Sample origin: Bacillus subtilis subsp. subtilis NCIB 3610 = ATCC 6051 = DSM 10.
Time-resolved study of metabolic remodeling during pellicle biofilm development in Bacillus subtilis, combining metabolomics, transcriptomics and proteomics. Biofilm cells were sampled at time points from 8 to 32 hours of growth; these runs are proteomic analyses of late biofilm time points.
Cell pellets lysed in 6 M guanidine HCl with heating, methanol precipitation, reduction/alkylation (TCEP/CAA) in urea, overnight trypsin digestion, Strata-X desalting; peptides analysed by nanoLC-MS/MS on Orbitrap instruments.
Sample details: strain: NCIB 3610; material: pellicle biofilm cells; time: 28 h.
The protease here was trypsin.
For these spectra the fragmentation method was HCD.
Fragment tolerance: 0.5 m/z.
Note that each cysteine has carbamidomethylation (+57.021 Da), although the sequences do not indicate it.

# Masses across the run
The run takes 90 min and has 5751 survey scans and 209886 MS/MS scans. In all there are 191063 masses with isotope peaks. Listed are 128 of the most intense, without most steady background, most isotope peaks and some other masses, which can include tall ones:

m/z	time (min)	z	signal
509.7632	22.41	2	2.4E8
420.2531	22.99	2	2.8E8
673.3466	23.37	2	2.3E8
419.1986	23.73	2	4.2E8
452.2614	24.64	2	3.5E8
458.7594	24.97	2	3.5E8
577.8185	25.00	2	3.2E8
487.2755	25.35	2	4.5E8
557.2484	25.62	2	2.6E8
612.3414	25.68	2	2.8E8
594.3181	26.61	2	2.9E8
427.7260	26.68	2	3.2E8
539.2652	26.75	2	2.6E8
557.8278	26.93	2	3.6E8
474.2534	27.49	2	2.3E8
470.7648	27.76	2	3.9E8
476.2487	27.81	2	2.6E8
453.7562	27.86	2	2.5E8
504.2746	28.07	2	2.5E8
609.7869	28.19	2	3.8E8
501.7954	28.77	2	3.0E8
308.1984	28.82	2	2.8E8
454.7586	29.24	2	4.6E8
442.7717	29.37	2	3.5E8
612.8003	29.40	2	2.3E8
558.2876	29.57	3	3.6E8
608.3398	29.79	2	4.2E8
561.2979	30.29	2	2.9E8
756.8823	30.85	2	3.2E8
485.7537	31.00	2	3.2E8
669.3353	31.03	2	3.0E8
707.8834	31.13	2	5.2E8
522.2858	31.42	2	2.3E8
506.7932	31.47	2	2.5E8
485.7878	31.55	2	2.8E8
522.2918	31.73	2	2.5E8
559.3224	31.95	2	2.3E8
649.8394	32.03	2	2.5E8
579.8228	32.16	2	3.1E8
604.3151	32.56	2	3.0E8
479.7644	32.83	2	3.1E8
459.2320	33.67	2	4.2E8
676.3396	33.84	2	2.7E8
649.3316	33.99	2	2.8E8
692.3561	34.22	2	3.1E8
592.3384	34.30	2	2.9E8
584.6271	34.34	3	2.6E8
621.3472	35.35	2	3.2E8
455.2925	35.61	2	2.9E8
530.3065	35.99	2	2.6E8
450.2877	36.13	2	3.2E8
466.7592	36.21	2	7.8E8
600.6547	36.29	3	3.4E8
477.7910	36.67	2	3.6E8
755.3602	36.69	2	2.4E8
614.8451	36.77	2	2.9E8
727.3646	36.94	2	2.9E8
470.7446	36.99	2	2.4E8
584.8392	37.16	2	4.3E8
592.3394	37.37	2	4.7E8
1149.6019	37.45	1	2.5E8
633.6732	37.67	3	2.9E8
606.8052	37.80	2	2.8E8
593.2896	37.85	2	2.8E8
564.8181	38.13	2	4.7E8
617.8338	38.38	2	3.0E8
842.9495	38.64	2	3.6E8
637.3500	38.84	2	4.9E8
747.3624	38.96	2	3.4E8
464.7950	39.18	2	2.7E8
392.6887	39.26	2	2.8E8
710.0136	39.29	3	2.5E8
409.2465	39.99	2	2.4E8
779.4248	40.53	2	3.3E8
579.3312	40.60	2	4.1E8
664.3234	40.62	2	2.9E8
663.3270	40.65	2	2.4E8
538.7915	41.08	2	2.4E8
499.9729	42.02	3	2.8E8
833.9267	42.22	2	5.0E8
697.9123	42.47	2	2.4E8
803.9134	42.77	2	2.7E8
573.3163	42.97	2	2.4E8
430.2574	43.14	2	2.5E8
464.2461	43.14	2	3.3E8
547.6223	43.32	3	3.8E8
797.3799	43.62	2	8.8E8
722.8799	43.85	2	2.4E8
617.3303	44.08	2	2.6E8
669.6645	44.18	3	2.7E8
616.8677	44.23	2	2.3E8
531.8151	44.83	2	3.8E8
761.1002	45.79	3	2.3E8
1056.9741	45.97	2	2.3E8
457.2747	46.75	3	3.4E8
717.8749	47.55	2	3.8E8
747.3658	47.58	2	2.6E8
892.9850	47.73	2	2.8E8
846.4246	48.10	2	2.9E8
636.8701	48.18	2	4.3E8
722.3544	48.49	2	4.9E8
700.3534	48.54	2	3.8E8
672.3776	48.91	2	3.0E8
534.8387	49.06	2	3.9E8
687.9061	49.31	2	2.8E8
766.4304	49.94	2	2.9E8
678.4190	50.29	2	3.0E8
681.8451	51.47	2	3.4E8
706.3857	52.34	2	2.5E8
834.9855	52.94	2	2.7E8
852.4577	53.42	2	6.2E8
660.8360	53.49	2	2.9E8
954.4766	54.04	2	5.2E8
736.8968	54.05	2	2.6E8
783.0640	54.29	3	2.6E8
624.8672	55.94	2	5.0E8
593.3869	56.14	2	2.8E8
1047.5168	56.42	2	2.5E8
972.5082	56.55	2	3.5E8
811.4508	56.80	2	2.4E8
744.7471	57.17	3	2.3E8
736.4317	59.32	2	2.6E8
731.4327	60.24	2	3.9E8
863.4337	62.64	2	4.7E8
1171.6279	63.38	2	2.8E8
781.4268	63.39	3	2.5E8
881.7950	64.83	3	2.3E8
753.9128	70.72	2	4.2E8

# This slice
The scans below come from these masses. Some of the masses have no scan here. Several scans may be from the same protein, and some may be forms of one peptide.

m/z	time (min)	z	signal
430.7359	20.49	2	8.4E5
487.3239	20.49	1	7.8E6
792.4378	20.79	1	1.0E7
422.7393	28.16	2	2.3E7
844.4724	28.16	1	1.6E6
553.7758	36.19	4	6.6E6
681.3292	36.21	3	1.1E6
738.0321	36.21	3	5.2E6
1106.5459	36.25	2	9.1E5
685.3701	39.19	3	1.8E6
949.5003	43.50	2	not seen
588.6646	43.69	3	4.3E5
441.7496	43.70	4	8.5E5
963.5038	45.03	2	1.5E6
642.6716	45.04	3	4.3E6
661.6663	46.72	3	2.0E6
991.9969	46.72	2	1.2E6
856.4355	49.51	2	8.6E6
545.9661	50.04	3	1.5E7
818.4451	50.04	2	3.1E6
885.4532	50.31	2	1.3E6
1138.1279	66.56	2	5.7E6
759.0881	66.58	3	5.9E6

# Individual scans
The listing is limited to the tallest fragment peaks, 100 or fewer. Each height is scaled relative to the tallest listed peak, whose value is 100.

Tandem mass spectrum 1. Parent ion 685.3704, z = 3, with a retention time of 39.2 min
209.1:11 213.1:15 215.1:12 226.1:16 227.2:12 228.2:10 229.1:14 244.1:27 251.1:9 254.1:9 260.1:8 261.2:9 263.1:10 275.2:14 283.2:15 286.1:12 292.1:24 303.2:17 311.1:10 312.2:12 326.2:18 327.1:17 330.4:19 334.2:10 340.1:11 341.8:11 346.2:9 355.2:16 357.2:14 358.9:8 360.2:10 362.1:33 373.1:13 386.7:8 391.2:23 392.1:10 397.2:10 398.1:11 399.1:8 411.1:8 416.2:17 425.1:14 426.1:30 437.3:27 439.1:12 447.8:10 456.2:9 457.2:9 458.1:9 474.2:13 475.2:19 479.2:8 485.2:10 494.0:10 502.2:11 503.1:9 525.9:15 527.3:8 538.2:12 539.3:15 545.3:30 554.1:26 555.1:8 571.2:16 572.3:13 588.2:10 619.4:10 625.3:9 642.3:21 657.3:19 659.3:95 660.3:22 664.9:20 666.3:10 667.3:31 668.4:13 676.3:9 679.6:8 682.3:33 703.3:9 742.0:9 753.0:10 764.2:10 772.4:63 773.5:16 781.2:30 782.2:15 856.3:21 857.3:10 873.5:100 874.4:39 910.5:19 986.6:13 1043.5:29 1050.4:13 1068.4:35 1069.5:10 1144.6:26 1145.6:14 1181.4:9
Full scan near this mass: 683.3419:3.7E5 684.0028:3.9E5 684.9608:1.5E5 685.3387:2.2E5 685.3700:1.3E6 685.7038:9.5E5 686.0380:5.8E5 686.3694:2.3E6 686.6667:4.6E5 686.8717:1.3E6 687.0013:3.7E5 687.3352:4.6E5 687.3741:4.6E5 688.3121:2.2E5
Peptide call: KDFYQVETGITLNEIKR - near certain
Source protein: 2-isopropylmalate synthase (leuA, P94565)
Peaks accounted for:
  226.1 b2-18
  244.1 b2
  303.2 y2
  373.1 b3-18
  391.2 b3
  416.2 y3
  494.0 y8^2
  527.3 y4-18
  545.3 y4
  659.3 y5
  660.3 y5 13C
  682.3 b5
  772.4 y6
  773.5 y6 13C
  781.2 b6
  782.2 b6 13C
  873.5 y7
  874.4 y7 13C
  986.6 y8
  1043.5 y9
  1050.4 b9-18
  1068.4 b9
  1069.5 b9 13C
  1144.6 y10
  1145.6 y10 13C
  1181.4 b10

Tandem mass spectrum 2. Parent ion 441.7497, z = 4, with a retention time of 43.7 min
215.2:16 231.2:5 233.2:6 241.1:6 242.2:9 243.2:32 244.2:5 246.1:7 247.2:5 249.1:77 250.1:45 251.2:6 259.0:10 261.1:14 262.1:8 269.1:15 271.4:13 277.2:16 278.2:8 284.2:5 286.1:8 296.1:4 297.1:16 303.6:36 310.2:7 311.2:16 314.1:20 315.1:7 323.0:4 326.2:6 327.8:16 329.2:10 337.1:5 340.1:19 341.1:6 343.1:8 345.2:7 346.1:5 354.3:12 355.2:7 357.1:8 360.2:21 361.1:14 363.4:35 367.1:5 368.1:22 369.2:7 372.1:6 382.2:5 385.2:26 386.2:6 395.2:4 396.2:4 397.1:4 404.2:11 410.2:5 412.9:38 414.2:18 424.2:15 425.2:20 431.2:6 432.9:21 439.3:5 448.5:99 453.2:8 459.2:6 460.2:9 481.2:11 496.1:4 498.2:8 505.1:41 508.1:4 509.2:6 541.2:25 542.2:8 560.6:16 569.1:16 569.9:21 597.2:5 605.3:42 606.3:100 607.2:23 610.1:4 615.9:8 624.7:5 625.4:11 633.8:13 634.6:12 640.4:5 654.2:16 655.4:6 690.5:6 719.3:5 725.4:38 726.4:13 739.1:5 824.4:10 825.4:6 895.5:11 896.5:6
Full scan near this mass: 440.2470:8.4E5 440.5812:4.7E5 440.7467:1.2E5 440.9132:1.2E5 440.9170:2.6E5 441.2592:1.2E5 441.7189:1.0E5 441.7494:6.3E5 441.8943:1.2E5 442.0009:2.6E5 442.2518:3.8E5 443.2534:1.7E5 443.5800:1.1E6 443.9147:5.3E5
Peptide call: AGNAALEEIAVALHTRK - near certain
Source protein: 2-isopropylmalate synthase (leuA, P94565)
Peaks accounted for:
  243.2 b3
  271.4 y4^2
  297.1 b4-17
  314.1 b4
  327.8 y5^2
  363.4 y6^2
  368.1 b5-17
  369.2 b5-17 13C
  385.2 b5
  404.2 y3
  412.9 y7^2
  448.5 y8^2
  481.2 b6-17
  498.2 b6
  505.1 y9^2
  541.2 y4
  542.2 y4 13C
  633.8 y11^2
  654.2 y5
  655.4 y5 13C
  690.5 y12^2
  725.4 y6
  726.4 y6 13C
  824.4 y7
  825.4 y7 13C
  895.5 y8
  896.5 y8 13C

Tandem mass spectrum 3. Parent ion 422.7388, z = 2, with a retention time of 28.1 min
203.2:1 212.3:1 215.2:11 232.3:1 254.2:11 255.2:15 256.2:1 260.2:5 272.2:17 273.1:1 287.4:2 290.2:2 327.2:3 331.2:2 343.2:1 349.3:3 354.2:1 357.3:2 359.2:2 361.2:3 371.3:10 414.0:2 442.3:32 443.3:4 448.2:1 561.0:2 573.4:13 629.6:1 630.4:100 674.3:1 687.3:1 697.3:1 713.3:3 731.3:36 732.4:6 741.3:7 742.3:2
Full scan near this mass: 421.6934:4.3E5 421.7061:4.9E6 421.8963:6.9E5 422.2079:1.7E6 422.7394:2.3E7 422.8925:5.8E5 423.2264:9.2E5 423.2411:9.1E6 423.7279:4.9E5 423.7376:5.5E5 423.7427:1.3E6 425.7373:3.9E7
Peptide call: LTGMAVPR - near certain
Source protein: 2-isopropylmalate synthase (leuA, P94565)
Peaks accounted for:
  215.2 b2
  254.2 b3-18 or y2-18
  255.2 y2-17 or b3-17
  272.2 y2 or b3
  287.4 y5^2
  371.3 y3
  442.3 y4
  443.3 y4 13C
  573.4 y5 or b6
  630.4 y6
  713.3 y7-18
  731.3 y7
  732.4 y7 13C

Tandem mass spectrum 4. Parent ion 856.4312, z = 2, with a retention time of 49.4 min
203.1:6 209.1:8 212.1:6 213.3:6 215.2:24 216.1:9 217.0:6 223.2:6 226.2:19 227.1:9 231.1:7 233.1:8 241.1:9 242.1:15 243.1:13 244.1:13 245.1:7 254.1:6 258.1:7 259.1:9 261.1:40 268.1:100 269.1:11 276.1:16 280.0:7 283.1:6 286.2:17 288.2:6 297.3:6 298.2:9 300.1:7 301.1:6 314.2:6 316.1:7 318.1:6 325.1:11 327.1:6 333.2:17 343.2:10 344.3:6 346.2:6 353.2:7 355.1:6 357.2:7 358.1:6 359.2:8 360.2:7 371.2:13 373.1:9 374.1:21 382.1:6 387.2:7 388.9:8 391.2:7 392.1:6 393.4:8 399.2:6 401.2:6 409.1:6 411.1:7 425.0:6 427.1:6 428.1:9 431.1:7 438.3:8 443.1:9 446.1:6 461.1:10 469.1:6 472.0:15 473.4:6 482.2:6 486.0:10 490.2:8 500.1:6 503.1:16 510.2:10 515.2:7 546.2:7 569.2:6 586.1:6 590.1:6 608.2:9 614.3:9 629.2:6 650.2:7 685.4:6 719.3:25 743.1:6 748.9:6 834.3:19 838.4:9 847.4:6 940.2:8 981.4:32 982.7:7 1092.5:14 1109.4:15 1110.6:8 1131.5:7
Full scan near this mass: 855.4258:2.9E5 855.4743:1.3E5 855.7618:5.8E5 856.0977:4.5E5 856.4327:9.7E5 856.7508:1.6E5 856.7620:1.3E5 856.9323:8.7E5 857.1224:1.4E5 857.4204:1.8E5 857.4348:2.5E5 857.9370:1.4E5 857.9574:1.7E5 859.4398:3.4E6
Peptide call: LTALGFQFDSEEINK - near certain
Source protein: 2-isopropylmalate synthase (leuA, P94565)
Peaks accounted for:
  215.2 b2
  258.1 a3
  261.1 y2
  268.1 b3-18
  286.2 b3
  357.2 y3-17
  371.2 a4
  374.1 y3
  399.2 b4
  438.3 b5-18
  503.1 y4
  614.3 y5-18
  719.3 y6
  834.3 y7
  981.4 y8
  1092.5 y9-17
  1109.4 y9
  1110.6 y9 13C

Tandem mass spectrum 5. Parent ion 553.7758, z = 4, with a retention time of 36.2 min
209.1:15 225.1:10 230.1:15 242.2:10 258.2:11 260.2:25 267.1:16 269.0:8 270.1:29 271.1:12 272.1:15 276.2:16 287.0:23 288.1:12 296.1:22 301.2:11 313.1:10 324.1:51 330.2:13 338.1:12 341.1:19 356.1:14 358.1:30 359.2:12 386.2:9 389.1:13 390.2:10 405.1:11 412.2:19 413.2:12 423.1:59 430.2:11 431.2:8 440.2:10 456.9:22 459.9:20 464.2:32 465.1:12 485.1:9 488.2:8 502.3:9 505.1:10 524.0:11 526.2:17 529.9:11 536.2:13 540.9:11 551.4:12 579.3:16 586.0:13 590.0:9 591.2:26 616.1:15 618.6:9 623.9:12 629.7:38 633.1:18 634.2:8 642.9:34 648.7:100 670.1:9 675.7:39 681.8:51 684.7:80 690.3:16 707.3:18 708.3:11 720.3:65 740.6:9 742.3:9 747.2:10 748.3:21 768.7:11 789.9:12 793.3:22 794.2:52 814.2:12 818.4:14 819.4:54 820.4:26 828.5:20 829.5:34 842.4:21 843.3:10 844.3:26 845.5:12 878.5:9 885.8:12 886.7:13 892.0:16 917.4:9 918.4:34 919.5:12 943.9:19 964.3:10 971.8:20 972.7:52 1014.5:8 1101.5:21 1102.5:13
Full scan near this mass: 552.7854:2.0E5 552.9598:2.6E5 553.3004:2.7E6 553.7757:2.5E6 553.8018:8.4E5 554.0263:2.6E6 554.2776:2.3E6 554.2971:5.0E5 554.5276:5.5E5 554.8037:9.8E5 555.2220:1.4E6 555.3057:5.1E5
Peptide call: AVVGDNAFAHESGIHQDGFLK - near certain
Source protein: 2-isopropylmalate synthase (leuA, P94565)
Peaks accounted for:
  242.2 a3 or y2-18
  260.2 y2
  270.1 b3
  464.2 y4
  465.1 y4 13C
  551.4 y10^2
  579.3 y5
  616.1 y11^2
  648.7 y18^3
  684.7 b14^2 or y12^2
  707.3 y6
  708.3 y6 13C
  720.3 y13^2
  793.3 y14^2
  844.3 y7
  885.8 y16^2
  1014.5 y9
  1101.5 y10
  1102.5 y10 13C

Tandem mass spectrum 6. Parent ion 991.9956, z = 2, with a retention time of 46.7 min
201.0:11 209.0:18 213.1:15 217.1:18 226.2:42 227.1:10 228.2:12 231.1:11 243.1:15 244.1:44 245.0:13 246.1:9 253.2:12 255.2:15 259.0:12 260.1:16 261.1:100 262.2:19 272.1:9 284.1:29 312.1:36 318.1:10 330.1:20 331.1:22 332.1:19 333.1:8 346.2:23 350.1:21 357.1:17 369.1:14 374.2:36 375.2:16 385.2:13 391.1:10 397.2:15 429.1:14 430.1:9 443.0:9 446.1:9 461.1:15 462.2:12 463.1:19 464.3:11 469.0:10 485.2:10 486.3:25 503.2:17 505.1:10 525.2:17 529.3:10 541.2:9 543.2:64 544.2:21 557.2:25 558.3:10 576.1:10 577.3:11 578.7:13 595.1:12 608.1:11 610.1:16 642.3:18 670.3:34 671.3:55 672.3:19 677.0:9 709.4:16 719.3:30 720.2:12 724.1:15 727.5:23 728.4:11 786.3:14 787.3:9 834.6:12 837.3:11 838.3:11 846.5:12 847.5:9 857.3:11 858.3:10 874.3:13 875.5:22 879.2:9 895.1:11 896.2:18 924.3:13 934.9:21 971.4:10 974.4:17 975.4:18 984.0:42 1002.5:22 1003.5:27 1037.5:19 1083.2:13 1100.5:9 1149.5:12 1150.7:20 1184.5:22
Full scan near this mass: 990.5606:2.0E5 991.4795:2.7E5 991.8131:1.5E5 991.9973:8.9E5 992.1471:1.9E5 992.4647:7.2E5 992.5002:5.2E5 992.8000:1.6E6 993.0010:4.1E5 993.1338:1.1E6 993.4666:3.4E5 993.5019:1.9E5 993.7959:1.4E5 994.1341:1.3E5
Compared with scan 4, this peptide measures about 271.13 Da heavier. Recurring here: scan 4's y2, y3, y4 and y6. Moved by the same mass: scan 4's b2 to 486.3 (b4 here), b3 to 557.2 (b5 here), b4 to 670.3 (b6 here).
Peptide call: DRLTALGFQFDSEEINK - near certain
Source protein: 2-isopropylmalate synthase (leuA, P94565)
Peaks accounted for:
  243.1 y2-18
  244.1 a2
  261.1 y2
  272.1 b2
  357.1 a3 or y3-17
  374.2 y3
  385.2 b3
  485.2 y4-18
  486.3 b4
  503.2 y4
  529.3 a5
  557.2 b5
  558.3 b5 13C
  670.3 b6
  709.4 b7-18
  719.3 y6
  720.2 y6 13C
  727.5 b7
  728.4 b7 13C
  984.0 p-17^2
  1002.5 b9
  1149.5 b10

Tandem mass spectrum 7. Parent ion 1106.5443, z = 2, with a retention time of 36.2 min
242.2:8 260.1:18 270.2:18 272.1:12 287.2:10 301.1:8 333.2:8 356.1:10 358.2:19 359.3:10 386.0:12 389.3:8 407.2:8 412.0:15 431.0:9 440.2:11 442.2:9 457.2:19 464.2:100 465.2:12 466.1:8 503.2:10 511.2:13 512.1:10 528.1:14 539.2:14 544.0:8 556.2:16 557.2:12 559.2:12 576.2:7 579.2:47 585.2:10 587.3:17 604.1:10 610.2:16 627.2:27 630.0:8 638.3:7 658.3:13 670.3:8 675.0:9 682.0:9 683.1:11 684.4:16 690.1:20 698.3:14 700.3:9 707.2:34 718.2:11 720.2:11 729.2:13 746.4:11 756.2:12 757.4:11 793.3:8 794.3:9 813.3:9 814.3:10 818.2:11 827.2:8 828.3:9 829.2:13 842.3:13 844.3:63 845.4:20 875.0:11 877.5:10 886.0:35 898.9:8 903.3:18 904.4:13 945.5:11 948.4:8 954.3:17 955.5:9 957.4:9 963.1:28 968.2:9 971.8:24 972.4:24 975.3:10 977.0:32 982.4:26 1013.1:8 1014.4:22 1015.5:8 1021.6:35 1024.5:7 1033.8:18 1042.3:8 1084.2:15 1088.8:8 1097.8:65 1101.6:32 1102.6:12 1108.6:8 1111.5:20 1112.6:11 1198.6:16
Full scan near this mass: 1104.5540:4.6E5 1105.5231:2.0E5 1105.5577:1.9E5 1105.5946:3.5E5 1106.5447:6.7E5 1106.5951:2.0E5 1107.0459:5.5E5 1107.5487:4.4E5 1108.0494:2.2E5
Same neutral mass as scan 5, at another charge and at about the same time. Shared peaks include that scan's y4, y5, y6, y7, y9, y10, y14^2 and y16^2.
Peptide call: AVVGDNAFAHESGIHQDGFLK - near certain
Source protein: 2-isopropylmalate synthase (leuA, P94565)
Peaks accounted for:
  260.1 y2
  270.2 b3
  407.2 y3
  442.2 b5
  464.2 y4
  465.2 y4 13C
  539.2 b6-17
  556.2 b6
  579.2 y5
  610.2 b7-17
  627.2 b7
  684.4 y12^2
  707.2 y6
  793.3 y14^2
  828.3 b9-17
  844.3 y7
  886.0 y16^2
  957.4 y8
  977.0 b19^2
  982.4 b10
  1014.4 y9
  1015.5 y9 13C
  1021.6 y19^2
  1024.5 b20-18^2
  1097.8 p-18^2
  1101.6 y10
  1102.6 y10 13C
  1111.5 b11
  1112.6 b11 13C

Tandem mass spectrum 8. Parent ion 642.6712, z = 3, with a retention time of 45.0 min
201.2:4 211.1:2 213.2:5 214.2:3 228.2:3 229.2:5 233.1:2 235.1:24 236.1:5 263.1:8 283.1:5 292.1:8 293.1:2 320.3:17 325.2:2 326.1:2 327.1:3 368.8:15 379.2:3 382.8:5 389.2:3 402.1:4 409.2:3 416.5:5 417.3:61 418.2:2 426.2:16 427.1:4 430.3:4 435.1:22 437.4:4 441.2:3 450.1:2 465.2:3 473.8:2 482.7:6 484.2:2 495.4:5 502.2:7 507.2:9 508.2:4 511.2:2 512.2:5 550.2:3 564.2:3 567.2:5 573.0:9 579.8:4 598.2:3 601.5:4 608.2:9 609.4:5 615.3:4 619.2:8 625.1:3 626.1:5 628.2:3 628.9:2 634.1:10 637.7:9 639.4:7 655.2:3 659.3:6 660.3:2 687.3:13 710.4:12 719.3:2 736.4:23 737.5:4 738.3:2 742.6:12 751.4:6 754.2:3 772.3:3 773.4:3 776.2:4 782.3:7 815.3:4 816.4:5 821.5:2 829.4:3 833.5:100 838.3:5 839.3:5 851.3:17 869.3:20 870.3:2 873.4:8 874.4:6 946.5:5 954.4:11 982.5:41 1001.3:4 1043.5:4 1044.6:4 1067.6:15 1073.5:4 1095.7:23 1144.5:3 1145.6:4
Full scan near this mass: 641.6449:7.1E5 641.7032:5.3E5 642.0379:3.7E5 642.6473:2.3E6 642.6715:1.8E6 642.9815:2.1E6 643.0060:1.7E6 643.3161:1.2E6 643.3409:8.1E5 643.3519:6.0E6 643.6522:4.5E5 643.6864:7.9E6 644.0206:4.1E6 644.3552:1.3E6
Relative to scan 1, the neutral mass is about 128.10 Da lighter. Shared peaks include scan 1's y5 and y7. Shifted by that mass: scan 1's b3 to 263.1 (b2 here).
Peptide call: DFYQVETGITLNEIKR - very likely
Source protein: 2-isopropylmalate synthase (leuA, P94565)
Peaks accounted for:
  235.1 a2
  263.1 b2
  426.2 b3
  427.1 b3 13C
  573.0 y10^2
  634.1 b11^2
  637.7 y11^2
  659.3 y5
  660.3 y5 13C
  687.3 y12^2
  782.3 b6
  873.4 y7

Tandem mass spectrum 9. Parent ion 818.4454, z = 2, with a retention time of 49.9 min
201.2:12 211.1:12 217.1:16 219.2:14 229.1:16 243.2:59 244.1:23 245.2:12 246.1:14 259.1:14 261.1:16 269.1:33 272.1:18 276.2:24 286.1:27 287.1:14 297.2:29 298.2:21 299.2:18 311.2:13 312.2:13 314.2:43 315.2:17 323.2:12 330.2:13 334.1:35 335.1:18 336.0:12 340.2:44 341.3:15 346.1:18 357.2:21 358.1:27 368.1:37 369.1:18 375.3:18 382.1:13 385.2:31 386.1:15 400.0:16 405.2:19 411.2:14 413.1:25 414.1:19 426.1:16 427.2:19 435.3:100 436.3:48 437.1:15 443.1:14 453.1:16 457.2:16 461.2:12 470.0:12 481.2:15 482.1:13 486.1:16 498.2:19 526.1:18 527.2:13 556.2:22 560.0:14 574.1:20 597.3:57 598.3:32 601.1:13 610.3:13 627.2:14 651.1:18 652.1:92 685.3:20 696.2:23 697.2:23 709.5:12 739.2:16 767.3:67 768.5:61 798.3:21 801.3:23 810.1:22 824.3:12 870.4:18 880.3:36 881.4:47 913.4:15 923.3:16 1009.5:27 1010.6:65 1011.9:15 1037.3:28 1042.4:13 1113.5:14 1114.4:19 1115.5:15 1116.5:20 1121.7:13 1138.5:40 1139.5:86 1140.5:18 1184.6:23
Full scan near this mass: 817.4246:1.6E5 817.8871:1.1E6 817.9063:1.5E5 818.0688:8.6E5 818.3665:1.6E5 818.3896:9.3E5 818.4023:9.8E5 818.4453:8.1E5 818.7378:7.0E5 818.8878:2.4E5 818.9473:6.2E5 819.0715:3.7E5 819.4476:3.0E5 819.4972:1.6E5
Compared with scan 2, this peptide measures about 128.09 Da lighter. Recurring here: scan 2's b3, b4, b5 and b6. Moved by the same mass: scan 2's y3 to 276.2 (y2 here), y4 to 413.1 (y3 here), y5 to 526.1 (y4 here), y6 to 597.3 (y5 here), y7 to 696.2 (y6 here).
Peptide call: AGNAALEEIAVALHTR - near certain
Source protein: 2-isopropylmalate synthase (leuA, P94565)
Peaks accounted for:
  243.2 b3
  259.1 y2-17
  276.2 y2
  286.1 a4
  314.2 b4
  357.2 a5
  368.1 b5-17
  385.2 b5
  413.1 y3
  481.2 b6-17
  498.2 b6
  526.1 y4
  597.3 y5
  610.3 b7-17
  627.2 b7
  696.2 y6
  739.2 b8-17
  767.3 y7
  880.3 y8
  923.3 b10-17
  1009.5 y9
  1138.5 y10

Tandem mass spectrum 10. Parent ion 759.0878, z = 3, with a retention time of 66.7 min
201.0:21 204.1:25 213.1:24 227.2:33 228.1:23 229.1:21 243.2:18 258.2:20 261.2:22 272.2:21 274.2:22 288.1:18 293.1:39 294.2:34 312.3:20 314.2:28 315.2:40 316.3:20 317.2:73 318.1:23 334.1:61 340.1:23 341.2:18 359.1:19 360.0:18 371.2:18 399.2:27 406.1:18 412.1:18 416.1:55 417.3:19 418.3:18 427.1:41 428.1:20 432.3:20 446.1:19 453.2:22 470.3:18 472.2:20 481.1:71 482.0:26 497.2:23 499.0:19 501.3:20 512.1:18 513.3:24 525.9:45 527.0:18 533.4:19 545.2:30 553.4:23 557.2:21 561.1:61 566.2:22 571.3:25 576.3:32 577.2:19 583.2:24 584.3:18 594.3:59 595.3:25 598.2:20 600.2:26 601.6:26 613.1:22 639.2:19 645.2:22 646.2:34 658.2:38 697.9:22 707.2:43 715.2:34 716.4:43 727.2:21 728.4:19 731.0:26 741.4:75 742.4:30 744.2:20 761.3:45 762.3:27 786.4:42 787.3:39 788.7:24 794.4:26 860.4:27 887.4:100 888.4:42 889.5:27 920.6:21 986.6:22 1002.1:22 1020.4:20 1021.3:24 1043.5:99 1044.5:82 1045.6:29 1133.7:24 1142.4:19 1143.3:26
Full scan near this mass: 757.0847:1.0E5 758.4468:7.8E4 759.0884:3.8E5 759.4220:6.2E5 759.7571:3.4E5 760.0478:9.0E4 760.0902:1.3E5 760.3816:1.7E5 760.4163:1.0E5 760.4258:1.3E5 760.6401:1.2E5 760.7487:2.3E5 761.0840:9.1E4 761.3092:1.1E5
Peptide call: STYEIISPELVGVTADALVLGK - near certain
Source protein: 2-isopropylmalate synthase (leuA, P94565)
Peaks accounted for:
  204.1 y2
  317.2 y3
  416.1 y4
  481.1 b4
  482.0 b4 13C
  594.3 b5
  595.3 b5 13C
  600.2 y6
  645.2 b12^2
  707.2 b6
  715.2 y7
  741.4 y15^2
  786.4 y8
  794.4 b7
  887.4 y9
  888.4 y9 13C
  986.6 y10
  1020.4 b9
  1043.5 y11
  1044.5 y11 13C

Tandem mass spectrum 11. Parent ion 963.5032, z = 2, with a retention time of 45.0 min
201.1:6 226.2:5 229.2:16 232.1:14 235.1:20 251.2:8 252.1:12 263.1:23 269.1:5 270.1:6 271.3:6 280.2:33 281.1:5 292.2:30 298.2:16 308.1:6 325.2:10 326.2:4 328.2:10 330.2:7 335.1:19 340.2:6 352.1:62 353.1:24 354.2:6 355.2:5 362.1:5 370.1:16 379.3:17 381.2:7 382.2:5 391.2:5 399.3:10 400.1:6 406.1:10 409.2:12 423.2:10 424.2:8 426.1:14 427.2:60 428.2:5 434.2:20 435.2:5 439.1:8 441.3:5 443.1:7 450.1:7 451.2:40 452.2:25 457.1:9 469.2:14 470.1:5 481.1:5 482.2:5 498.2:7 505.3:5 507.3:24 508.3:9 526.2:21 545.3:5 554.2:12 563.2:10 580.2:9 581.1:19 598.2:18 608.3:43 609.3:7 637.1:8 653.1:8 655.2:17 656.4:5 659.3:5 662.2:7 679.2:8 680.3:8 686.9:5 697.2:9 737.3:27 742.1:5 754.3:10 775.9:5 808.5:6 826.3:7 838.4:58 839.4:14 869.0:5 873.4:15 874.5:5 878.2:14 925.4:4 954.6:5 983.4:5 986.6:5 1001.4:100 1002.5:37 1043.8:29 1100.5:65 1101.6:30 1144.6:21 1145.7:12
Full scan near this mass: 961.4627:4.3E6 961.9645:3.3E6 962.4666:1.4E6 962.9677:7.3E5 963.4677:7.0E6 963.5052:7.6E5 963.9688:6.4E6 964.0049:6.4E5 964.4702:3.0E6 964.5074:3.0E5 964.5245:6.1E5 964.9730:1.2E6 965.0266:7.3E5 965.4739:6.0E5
The same neutral mass as scan 8, in a different charge state and at about the same time. The peaks in common include scan 8's b2, b3, y5 and y7.
Peptide call: DFYQVETGITLNEIKR - very likely
Source protein: 2-isopropylmalate synthase (leuA, P94565)
Peaks accounted for:
  235.1 a2
  263.1 b2
  399.3 y3-17
  426.1 b3
  526.2 a4
  545.3 y4
  554.2 b4
  659.3 y5
  754.3 a6
  873.4 y7
  874.5 y7 13C
  986.6 y8
  1043.8 y9
  1144.6 y10
  1145.7 y10 13C

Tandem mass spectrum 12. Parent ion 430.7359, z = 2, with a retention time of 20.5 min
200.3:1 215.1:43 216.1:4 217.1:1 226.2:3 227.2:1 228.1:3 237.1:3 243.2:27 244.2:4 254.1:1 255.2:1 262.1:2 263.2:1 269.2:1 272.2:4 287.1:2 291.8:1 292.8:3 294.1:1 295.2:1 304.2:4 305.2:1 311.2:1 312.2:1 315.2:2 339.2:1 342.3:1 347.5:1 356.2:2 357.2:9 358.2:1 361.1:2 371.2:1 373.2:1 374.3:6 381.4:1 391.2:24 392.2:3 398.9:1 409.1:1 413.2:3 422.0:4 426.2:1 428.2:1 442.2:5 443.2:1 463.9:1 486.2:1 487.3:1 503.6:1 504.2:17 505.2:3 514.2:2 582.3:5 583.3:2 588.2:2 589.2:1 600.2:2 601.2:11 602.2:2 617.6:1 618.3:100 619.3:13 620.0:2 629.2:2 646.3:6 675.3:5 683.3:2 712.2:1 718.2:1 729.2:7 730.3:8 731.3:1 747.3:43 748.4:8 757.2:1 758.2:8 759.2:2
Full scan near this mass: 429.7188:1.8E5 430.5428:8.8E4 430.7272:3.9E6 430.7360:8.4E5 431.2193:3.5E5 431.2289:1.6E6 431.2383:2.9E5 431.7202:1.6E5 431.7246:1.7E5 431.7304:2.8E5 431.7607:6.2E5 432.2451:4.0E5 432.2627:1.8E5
Relative to scan 3, the neutral mass is about 15.99 Da heavier. Recurring here: scan 3's b2 and y4. Shifted by that mass: that scan's y6 to 646.3, y7 to 747.3.
Peptide call: LTGM[Oxidation]AVPR - near certain
Source protein: 2-isopropylmalate synthase (leuA, P94565)
Peaks accounted for:
  215.1 b2
  374.3 y7^2
  391.2 a4
  442.2 y4
  443.2 y4 13C
  646.3 y6
  729.2 y7-18
  730.3 y7-17
  731.3 y7-17 13C
  747.3 y7
  748.4 y7 13C

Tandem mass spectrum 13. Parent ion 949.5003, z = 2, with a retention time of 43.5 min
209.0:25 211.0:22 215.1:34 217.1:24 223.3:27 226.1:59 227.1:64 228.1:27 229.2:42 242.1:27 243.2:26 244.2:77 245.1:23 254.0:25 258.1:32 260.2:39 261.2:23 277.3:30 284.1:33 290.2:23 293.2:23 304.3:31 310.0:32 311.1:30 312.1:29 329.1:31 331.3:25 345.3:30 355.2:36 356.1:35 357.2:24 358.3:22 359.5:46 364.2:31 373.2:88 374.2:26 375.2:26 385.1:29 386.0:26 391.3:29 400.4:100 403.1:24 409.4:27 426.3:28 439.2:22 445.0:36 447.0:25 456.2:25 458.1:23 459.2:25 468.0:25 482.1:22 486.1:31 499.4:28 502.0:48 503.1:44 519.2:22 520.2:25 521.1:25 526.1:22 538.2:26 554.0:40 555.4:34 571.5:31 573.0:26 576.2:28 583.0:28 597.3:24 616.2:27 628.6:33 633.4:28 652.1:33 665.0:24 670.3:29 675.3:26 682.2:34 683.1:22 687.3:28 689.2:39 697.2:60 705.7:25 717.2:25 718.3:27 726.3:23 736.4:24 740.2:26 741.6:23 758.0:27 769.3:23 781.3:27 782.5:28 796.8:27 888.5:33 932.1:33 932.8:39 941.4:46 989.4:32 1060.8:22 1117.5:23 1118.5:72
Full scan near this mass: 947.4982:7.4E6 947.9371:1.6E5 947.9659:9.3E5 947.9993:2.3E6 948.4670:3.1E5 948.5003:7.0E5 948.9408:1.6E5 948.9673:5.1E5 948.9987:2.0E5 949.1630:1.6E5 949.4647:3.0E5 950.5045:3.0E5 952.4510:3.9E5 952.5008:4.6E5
Compared with scan 1, this peptide measures about 156.10 Da lighter. The peaks in common include that scan's b2, b5 and b6. Moved by the same mass: scan 1's y3 to 260.2 (y2 here), y6 to 616.2 (y5 here), y7 to 717.2 (y6 here).
Peptide call: KDFYQVETGITLNEIK - near certain
Source protein: 2-isopropylmalate synthase (leuA, P94565)
Peaks accounted for:
  226.1 b2-18
  242.1 y2-18
  244.2 b2
  260.2 y2
  526.1 a4
  554.0 b4
  616.2 y5
  682.2 b5
  717.2 y6
  781.3 b6
  1117.5 y10

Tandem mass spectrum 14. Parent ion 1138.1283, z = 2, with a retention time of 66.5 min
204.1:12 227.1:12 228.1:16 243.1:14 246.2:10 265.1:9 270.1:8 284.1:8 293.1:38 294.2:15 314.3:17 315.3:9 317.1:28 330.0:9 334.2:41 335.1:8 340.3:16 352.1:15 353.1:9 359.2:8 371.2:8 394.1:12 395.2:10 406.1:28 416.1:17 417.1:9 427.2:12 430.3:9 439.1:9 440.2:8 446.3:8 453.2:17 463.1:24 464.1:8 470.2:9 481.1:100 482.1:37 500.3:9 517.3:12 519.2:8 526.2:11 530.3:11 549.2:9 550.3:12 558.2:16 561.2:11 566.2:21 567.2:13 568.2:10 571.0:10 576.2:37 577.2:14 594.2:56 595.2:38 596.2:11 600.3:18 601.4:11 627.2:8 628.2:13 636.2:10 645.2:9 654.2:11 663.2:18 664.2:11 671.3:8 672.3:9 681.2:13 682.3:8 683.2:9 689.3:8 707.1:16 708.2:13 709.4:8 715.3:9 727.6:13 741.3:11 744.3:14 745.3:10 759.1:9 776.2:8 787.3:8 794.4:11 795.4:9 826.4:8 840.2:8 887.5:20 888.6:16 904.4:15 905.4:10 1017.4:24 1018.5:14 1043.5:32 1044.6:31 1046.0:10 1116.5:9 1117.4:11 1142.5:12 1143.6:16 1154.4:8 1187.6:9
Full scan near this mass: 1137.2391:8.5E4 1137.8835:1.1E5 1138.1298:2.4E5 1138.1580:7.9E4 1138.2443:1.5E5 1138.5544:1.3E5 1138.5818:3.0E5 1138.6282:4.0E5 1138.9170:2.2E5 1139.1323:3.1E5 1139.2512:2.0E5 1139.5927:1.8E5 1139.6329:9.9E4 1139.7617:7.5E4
The same neutral mass as scan 10, in a different charge state and at about the same time. Shared peaks include that scan's b7, y2, y3, y4, y6, y7, y9 and y11.
Peptide call: STYEIISPELVGVTADALVLGK - near certain
Source protein: 2-isopropylmalate synthase (leuA, P94565)
Peaks accounted for:
  204.1 y2
  317.1 y3
  334.2 b3-18
  352.1 b3
  416.1 y4
  463.1 b4-18
  481.1 b4
  482.1 b4 13C
  566.2 a5
  576.2 b5-18
  577.2 b5-18 13C
  594.2 b5
  600.3 y6
  689.3 b6-18
  715.3 y7
  776.2 b7-18
  794.4 b7
  887.5 y9
  1043.5 y11
  1142.5 y12

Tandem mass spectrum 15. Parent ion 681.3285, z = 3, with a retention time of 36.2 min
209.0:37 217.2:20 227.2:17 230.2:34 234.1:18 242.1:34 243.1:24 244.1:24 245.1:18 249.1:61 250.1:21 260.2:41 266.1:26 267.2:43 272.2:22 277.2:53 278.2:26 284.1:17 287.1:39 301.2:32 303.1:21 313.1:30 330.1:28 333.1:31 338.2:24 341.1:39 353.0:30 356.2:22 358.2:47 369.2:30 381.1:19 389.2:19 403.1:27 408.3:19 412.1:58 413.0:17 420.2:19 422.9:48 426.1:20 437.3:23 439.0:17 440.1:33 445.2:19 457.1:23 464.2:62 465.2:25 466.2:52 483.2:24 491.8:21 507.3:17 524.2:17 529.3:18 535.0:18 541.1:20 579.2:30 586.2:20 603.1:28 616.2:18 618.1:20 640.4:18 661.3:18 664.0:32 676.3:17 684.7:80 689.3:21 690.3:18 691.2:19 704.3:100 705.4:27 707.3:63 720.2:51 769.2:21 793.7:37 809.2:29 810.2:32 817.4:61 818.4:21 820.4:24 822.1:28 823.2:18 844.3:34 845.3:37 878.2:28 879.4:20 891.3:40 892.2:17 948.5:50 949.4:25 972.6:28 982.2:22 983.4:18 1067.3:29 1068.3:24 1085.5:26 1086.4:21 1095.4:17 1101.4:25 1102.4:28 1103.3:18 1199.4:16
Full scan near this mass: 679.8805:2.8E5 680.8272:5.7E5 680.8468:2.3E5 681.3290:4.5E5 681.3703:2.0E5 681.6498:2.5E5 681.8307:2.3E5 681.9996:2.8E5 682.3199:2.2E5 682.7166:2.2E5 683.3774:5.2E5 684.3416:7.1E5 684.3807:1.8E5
Relative to scan 7, the neutral mass is about 170.11 Da lighter. Recurring here: that scan's y2, y4, y5, y6, y7, y10, y12^2 and y14^2. Moved by the same mass: that scan's b5 to 272.2 (b3 here), b7 to 457.1 (b5 here).
Peptide call: VGDNAFAHESGIHQDGFLK - near certain
Source protein: 2-isopropylmalate synthase (leuA, P94565)
Peaks accounted for:
  242.1 y2-18
  244.1 a3
  260.2 y2
  272.2 b3
  389.2 y3-18
  457.1 b5
  464.2 y4
  465.2 y4 13C
  579.2 y5
  586.2 b6-18
  684.7 y12^2
  689.3 y6-18
  707.3 y6
  720.2 y13^2
  793.7 y14^2
  844.3 y7
  948.5 b18^2
  1085.5 b11
  1086.4 b11 13C
  1101.4 y10

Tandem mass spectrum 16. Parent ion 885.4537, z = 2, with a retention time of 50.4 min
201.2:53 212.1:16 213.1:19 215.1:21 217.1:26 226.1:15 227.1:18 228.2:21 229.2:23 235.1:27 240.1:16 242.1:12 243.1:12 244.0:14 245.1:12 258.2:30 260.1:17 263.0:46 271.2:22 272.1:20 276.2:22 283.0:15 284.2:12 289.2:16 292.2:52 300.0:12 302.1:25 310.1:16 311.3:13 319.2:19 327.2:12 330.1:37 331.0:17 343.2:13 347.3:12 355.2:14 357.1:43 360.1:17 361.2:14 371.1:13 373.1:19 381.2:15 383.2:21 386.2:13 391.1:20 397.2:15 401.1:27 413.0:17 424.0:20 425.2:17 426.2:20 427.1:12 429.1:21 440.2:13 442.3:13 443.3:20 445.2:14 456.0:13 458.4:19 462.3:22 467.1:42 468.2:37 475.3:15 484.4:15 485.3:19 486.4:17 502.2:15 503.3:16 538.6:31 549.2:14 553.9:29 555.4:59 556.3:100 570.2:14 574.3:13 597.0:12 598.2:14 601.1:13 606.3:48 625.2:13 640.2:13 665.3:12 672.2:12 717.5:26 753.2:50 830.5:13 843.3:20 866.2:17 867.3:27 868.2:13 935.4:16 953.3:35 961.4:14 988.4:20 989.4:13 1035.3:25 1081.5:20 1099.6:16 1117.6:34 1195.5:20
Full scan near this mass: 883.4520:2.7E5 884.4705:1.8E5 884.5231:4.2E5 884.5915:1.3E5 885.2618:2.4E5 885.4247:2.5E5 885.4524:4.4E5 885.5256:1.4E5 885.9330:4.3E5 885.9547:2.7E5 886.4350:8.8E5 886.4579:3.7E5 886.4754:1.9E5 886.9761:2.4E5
Relative to scan 13, this peptide measures about 128.09 Da lighter. The peaks in common include scan 13's y2, y6 and y10. Moved by the same mass: scan 13's b4 to 426.2 (b3 here).
Peptide call: DFYQVETGITLNEIK - very likely
Source protein: 2-isopropylmalate synthase (leuA, P94565)
Peaks accounted for:
  235.1 a2
  242.1 y2-18
  260.1 y2
  263.0 b2
  426.2 b3
  503.3 y4
  625.2 a5
  717.5 y6
  830.5 y7
  866.2 b7-17
  988.4 y9
  989.4 y9 13C
  1117.6 y10

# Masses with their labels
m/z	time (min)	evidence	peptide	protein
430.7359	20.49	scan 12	LTGM[Oxidation]AVPR	leuA
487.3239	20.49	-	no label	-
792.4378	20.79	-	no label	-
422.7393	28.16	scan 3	LTGMAVPR	leuA
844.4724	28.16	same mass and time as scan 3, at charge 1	LTGMAVPR	leuA
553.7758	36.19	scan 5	AVVGDNAFAHESGIHQDGFLK	leuA
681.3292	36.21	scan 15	VGDNAFAHESGIHQDGFLK	leuA
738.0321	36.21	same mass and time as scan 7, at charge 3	AVVGDNAFAHESGIHQDGFLK	leuA
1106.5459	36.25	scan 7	AVVGDNAFAHESGIHQDGFLK	leuA
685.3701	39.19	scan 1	KDFYQVETGITLNEIKR	leuA
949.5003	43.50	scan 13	KDFYQVETGITLNEIK	leuA
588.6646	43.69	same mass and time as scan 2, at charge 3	AGNAALEEIAVALHTRK	leuA
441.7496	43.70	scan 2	AGNAALEEIAVALHTRK	leuA
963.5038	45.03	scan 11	DFYQVETGITLNEIKR	leuA
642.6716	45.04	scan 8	DFYQVETGITLNEIKR	leuA
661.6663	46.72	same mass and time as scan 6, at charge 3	DRLTALGFQFDSEEINK	leuA
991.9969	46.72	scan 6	DRLTALGFQFDSEEINK	leuA
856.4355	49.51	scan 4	LTALGFQFDSEEINK	leuA
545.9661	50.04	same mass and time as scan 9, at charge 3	AGNAALEEIAVALHTR	leuA
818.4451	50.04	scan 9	AGNAALEEIAVALHTR	leuA
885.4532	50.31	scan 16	DFYQVETGITLNEIK	leuA
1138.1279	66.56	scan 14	STYEIISPELVGVTADALVLGK	leuA
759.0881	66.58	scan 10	STYEIISPELVGVTADALVLGK	leuA

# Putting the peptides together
- Scans 1, 2, 3, 4, 5, 6, 7, 8, 9, 10, 11, 12, 13, 14, 15 and 16: 12 peptides of 2-isopropylmalate synthase (leuA, P94565). These scans cover residues 235-267, 275-282, 285-305, 308-329 and 338-354 of its 518 residues.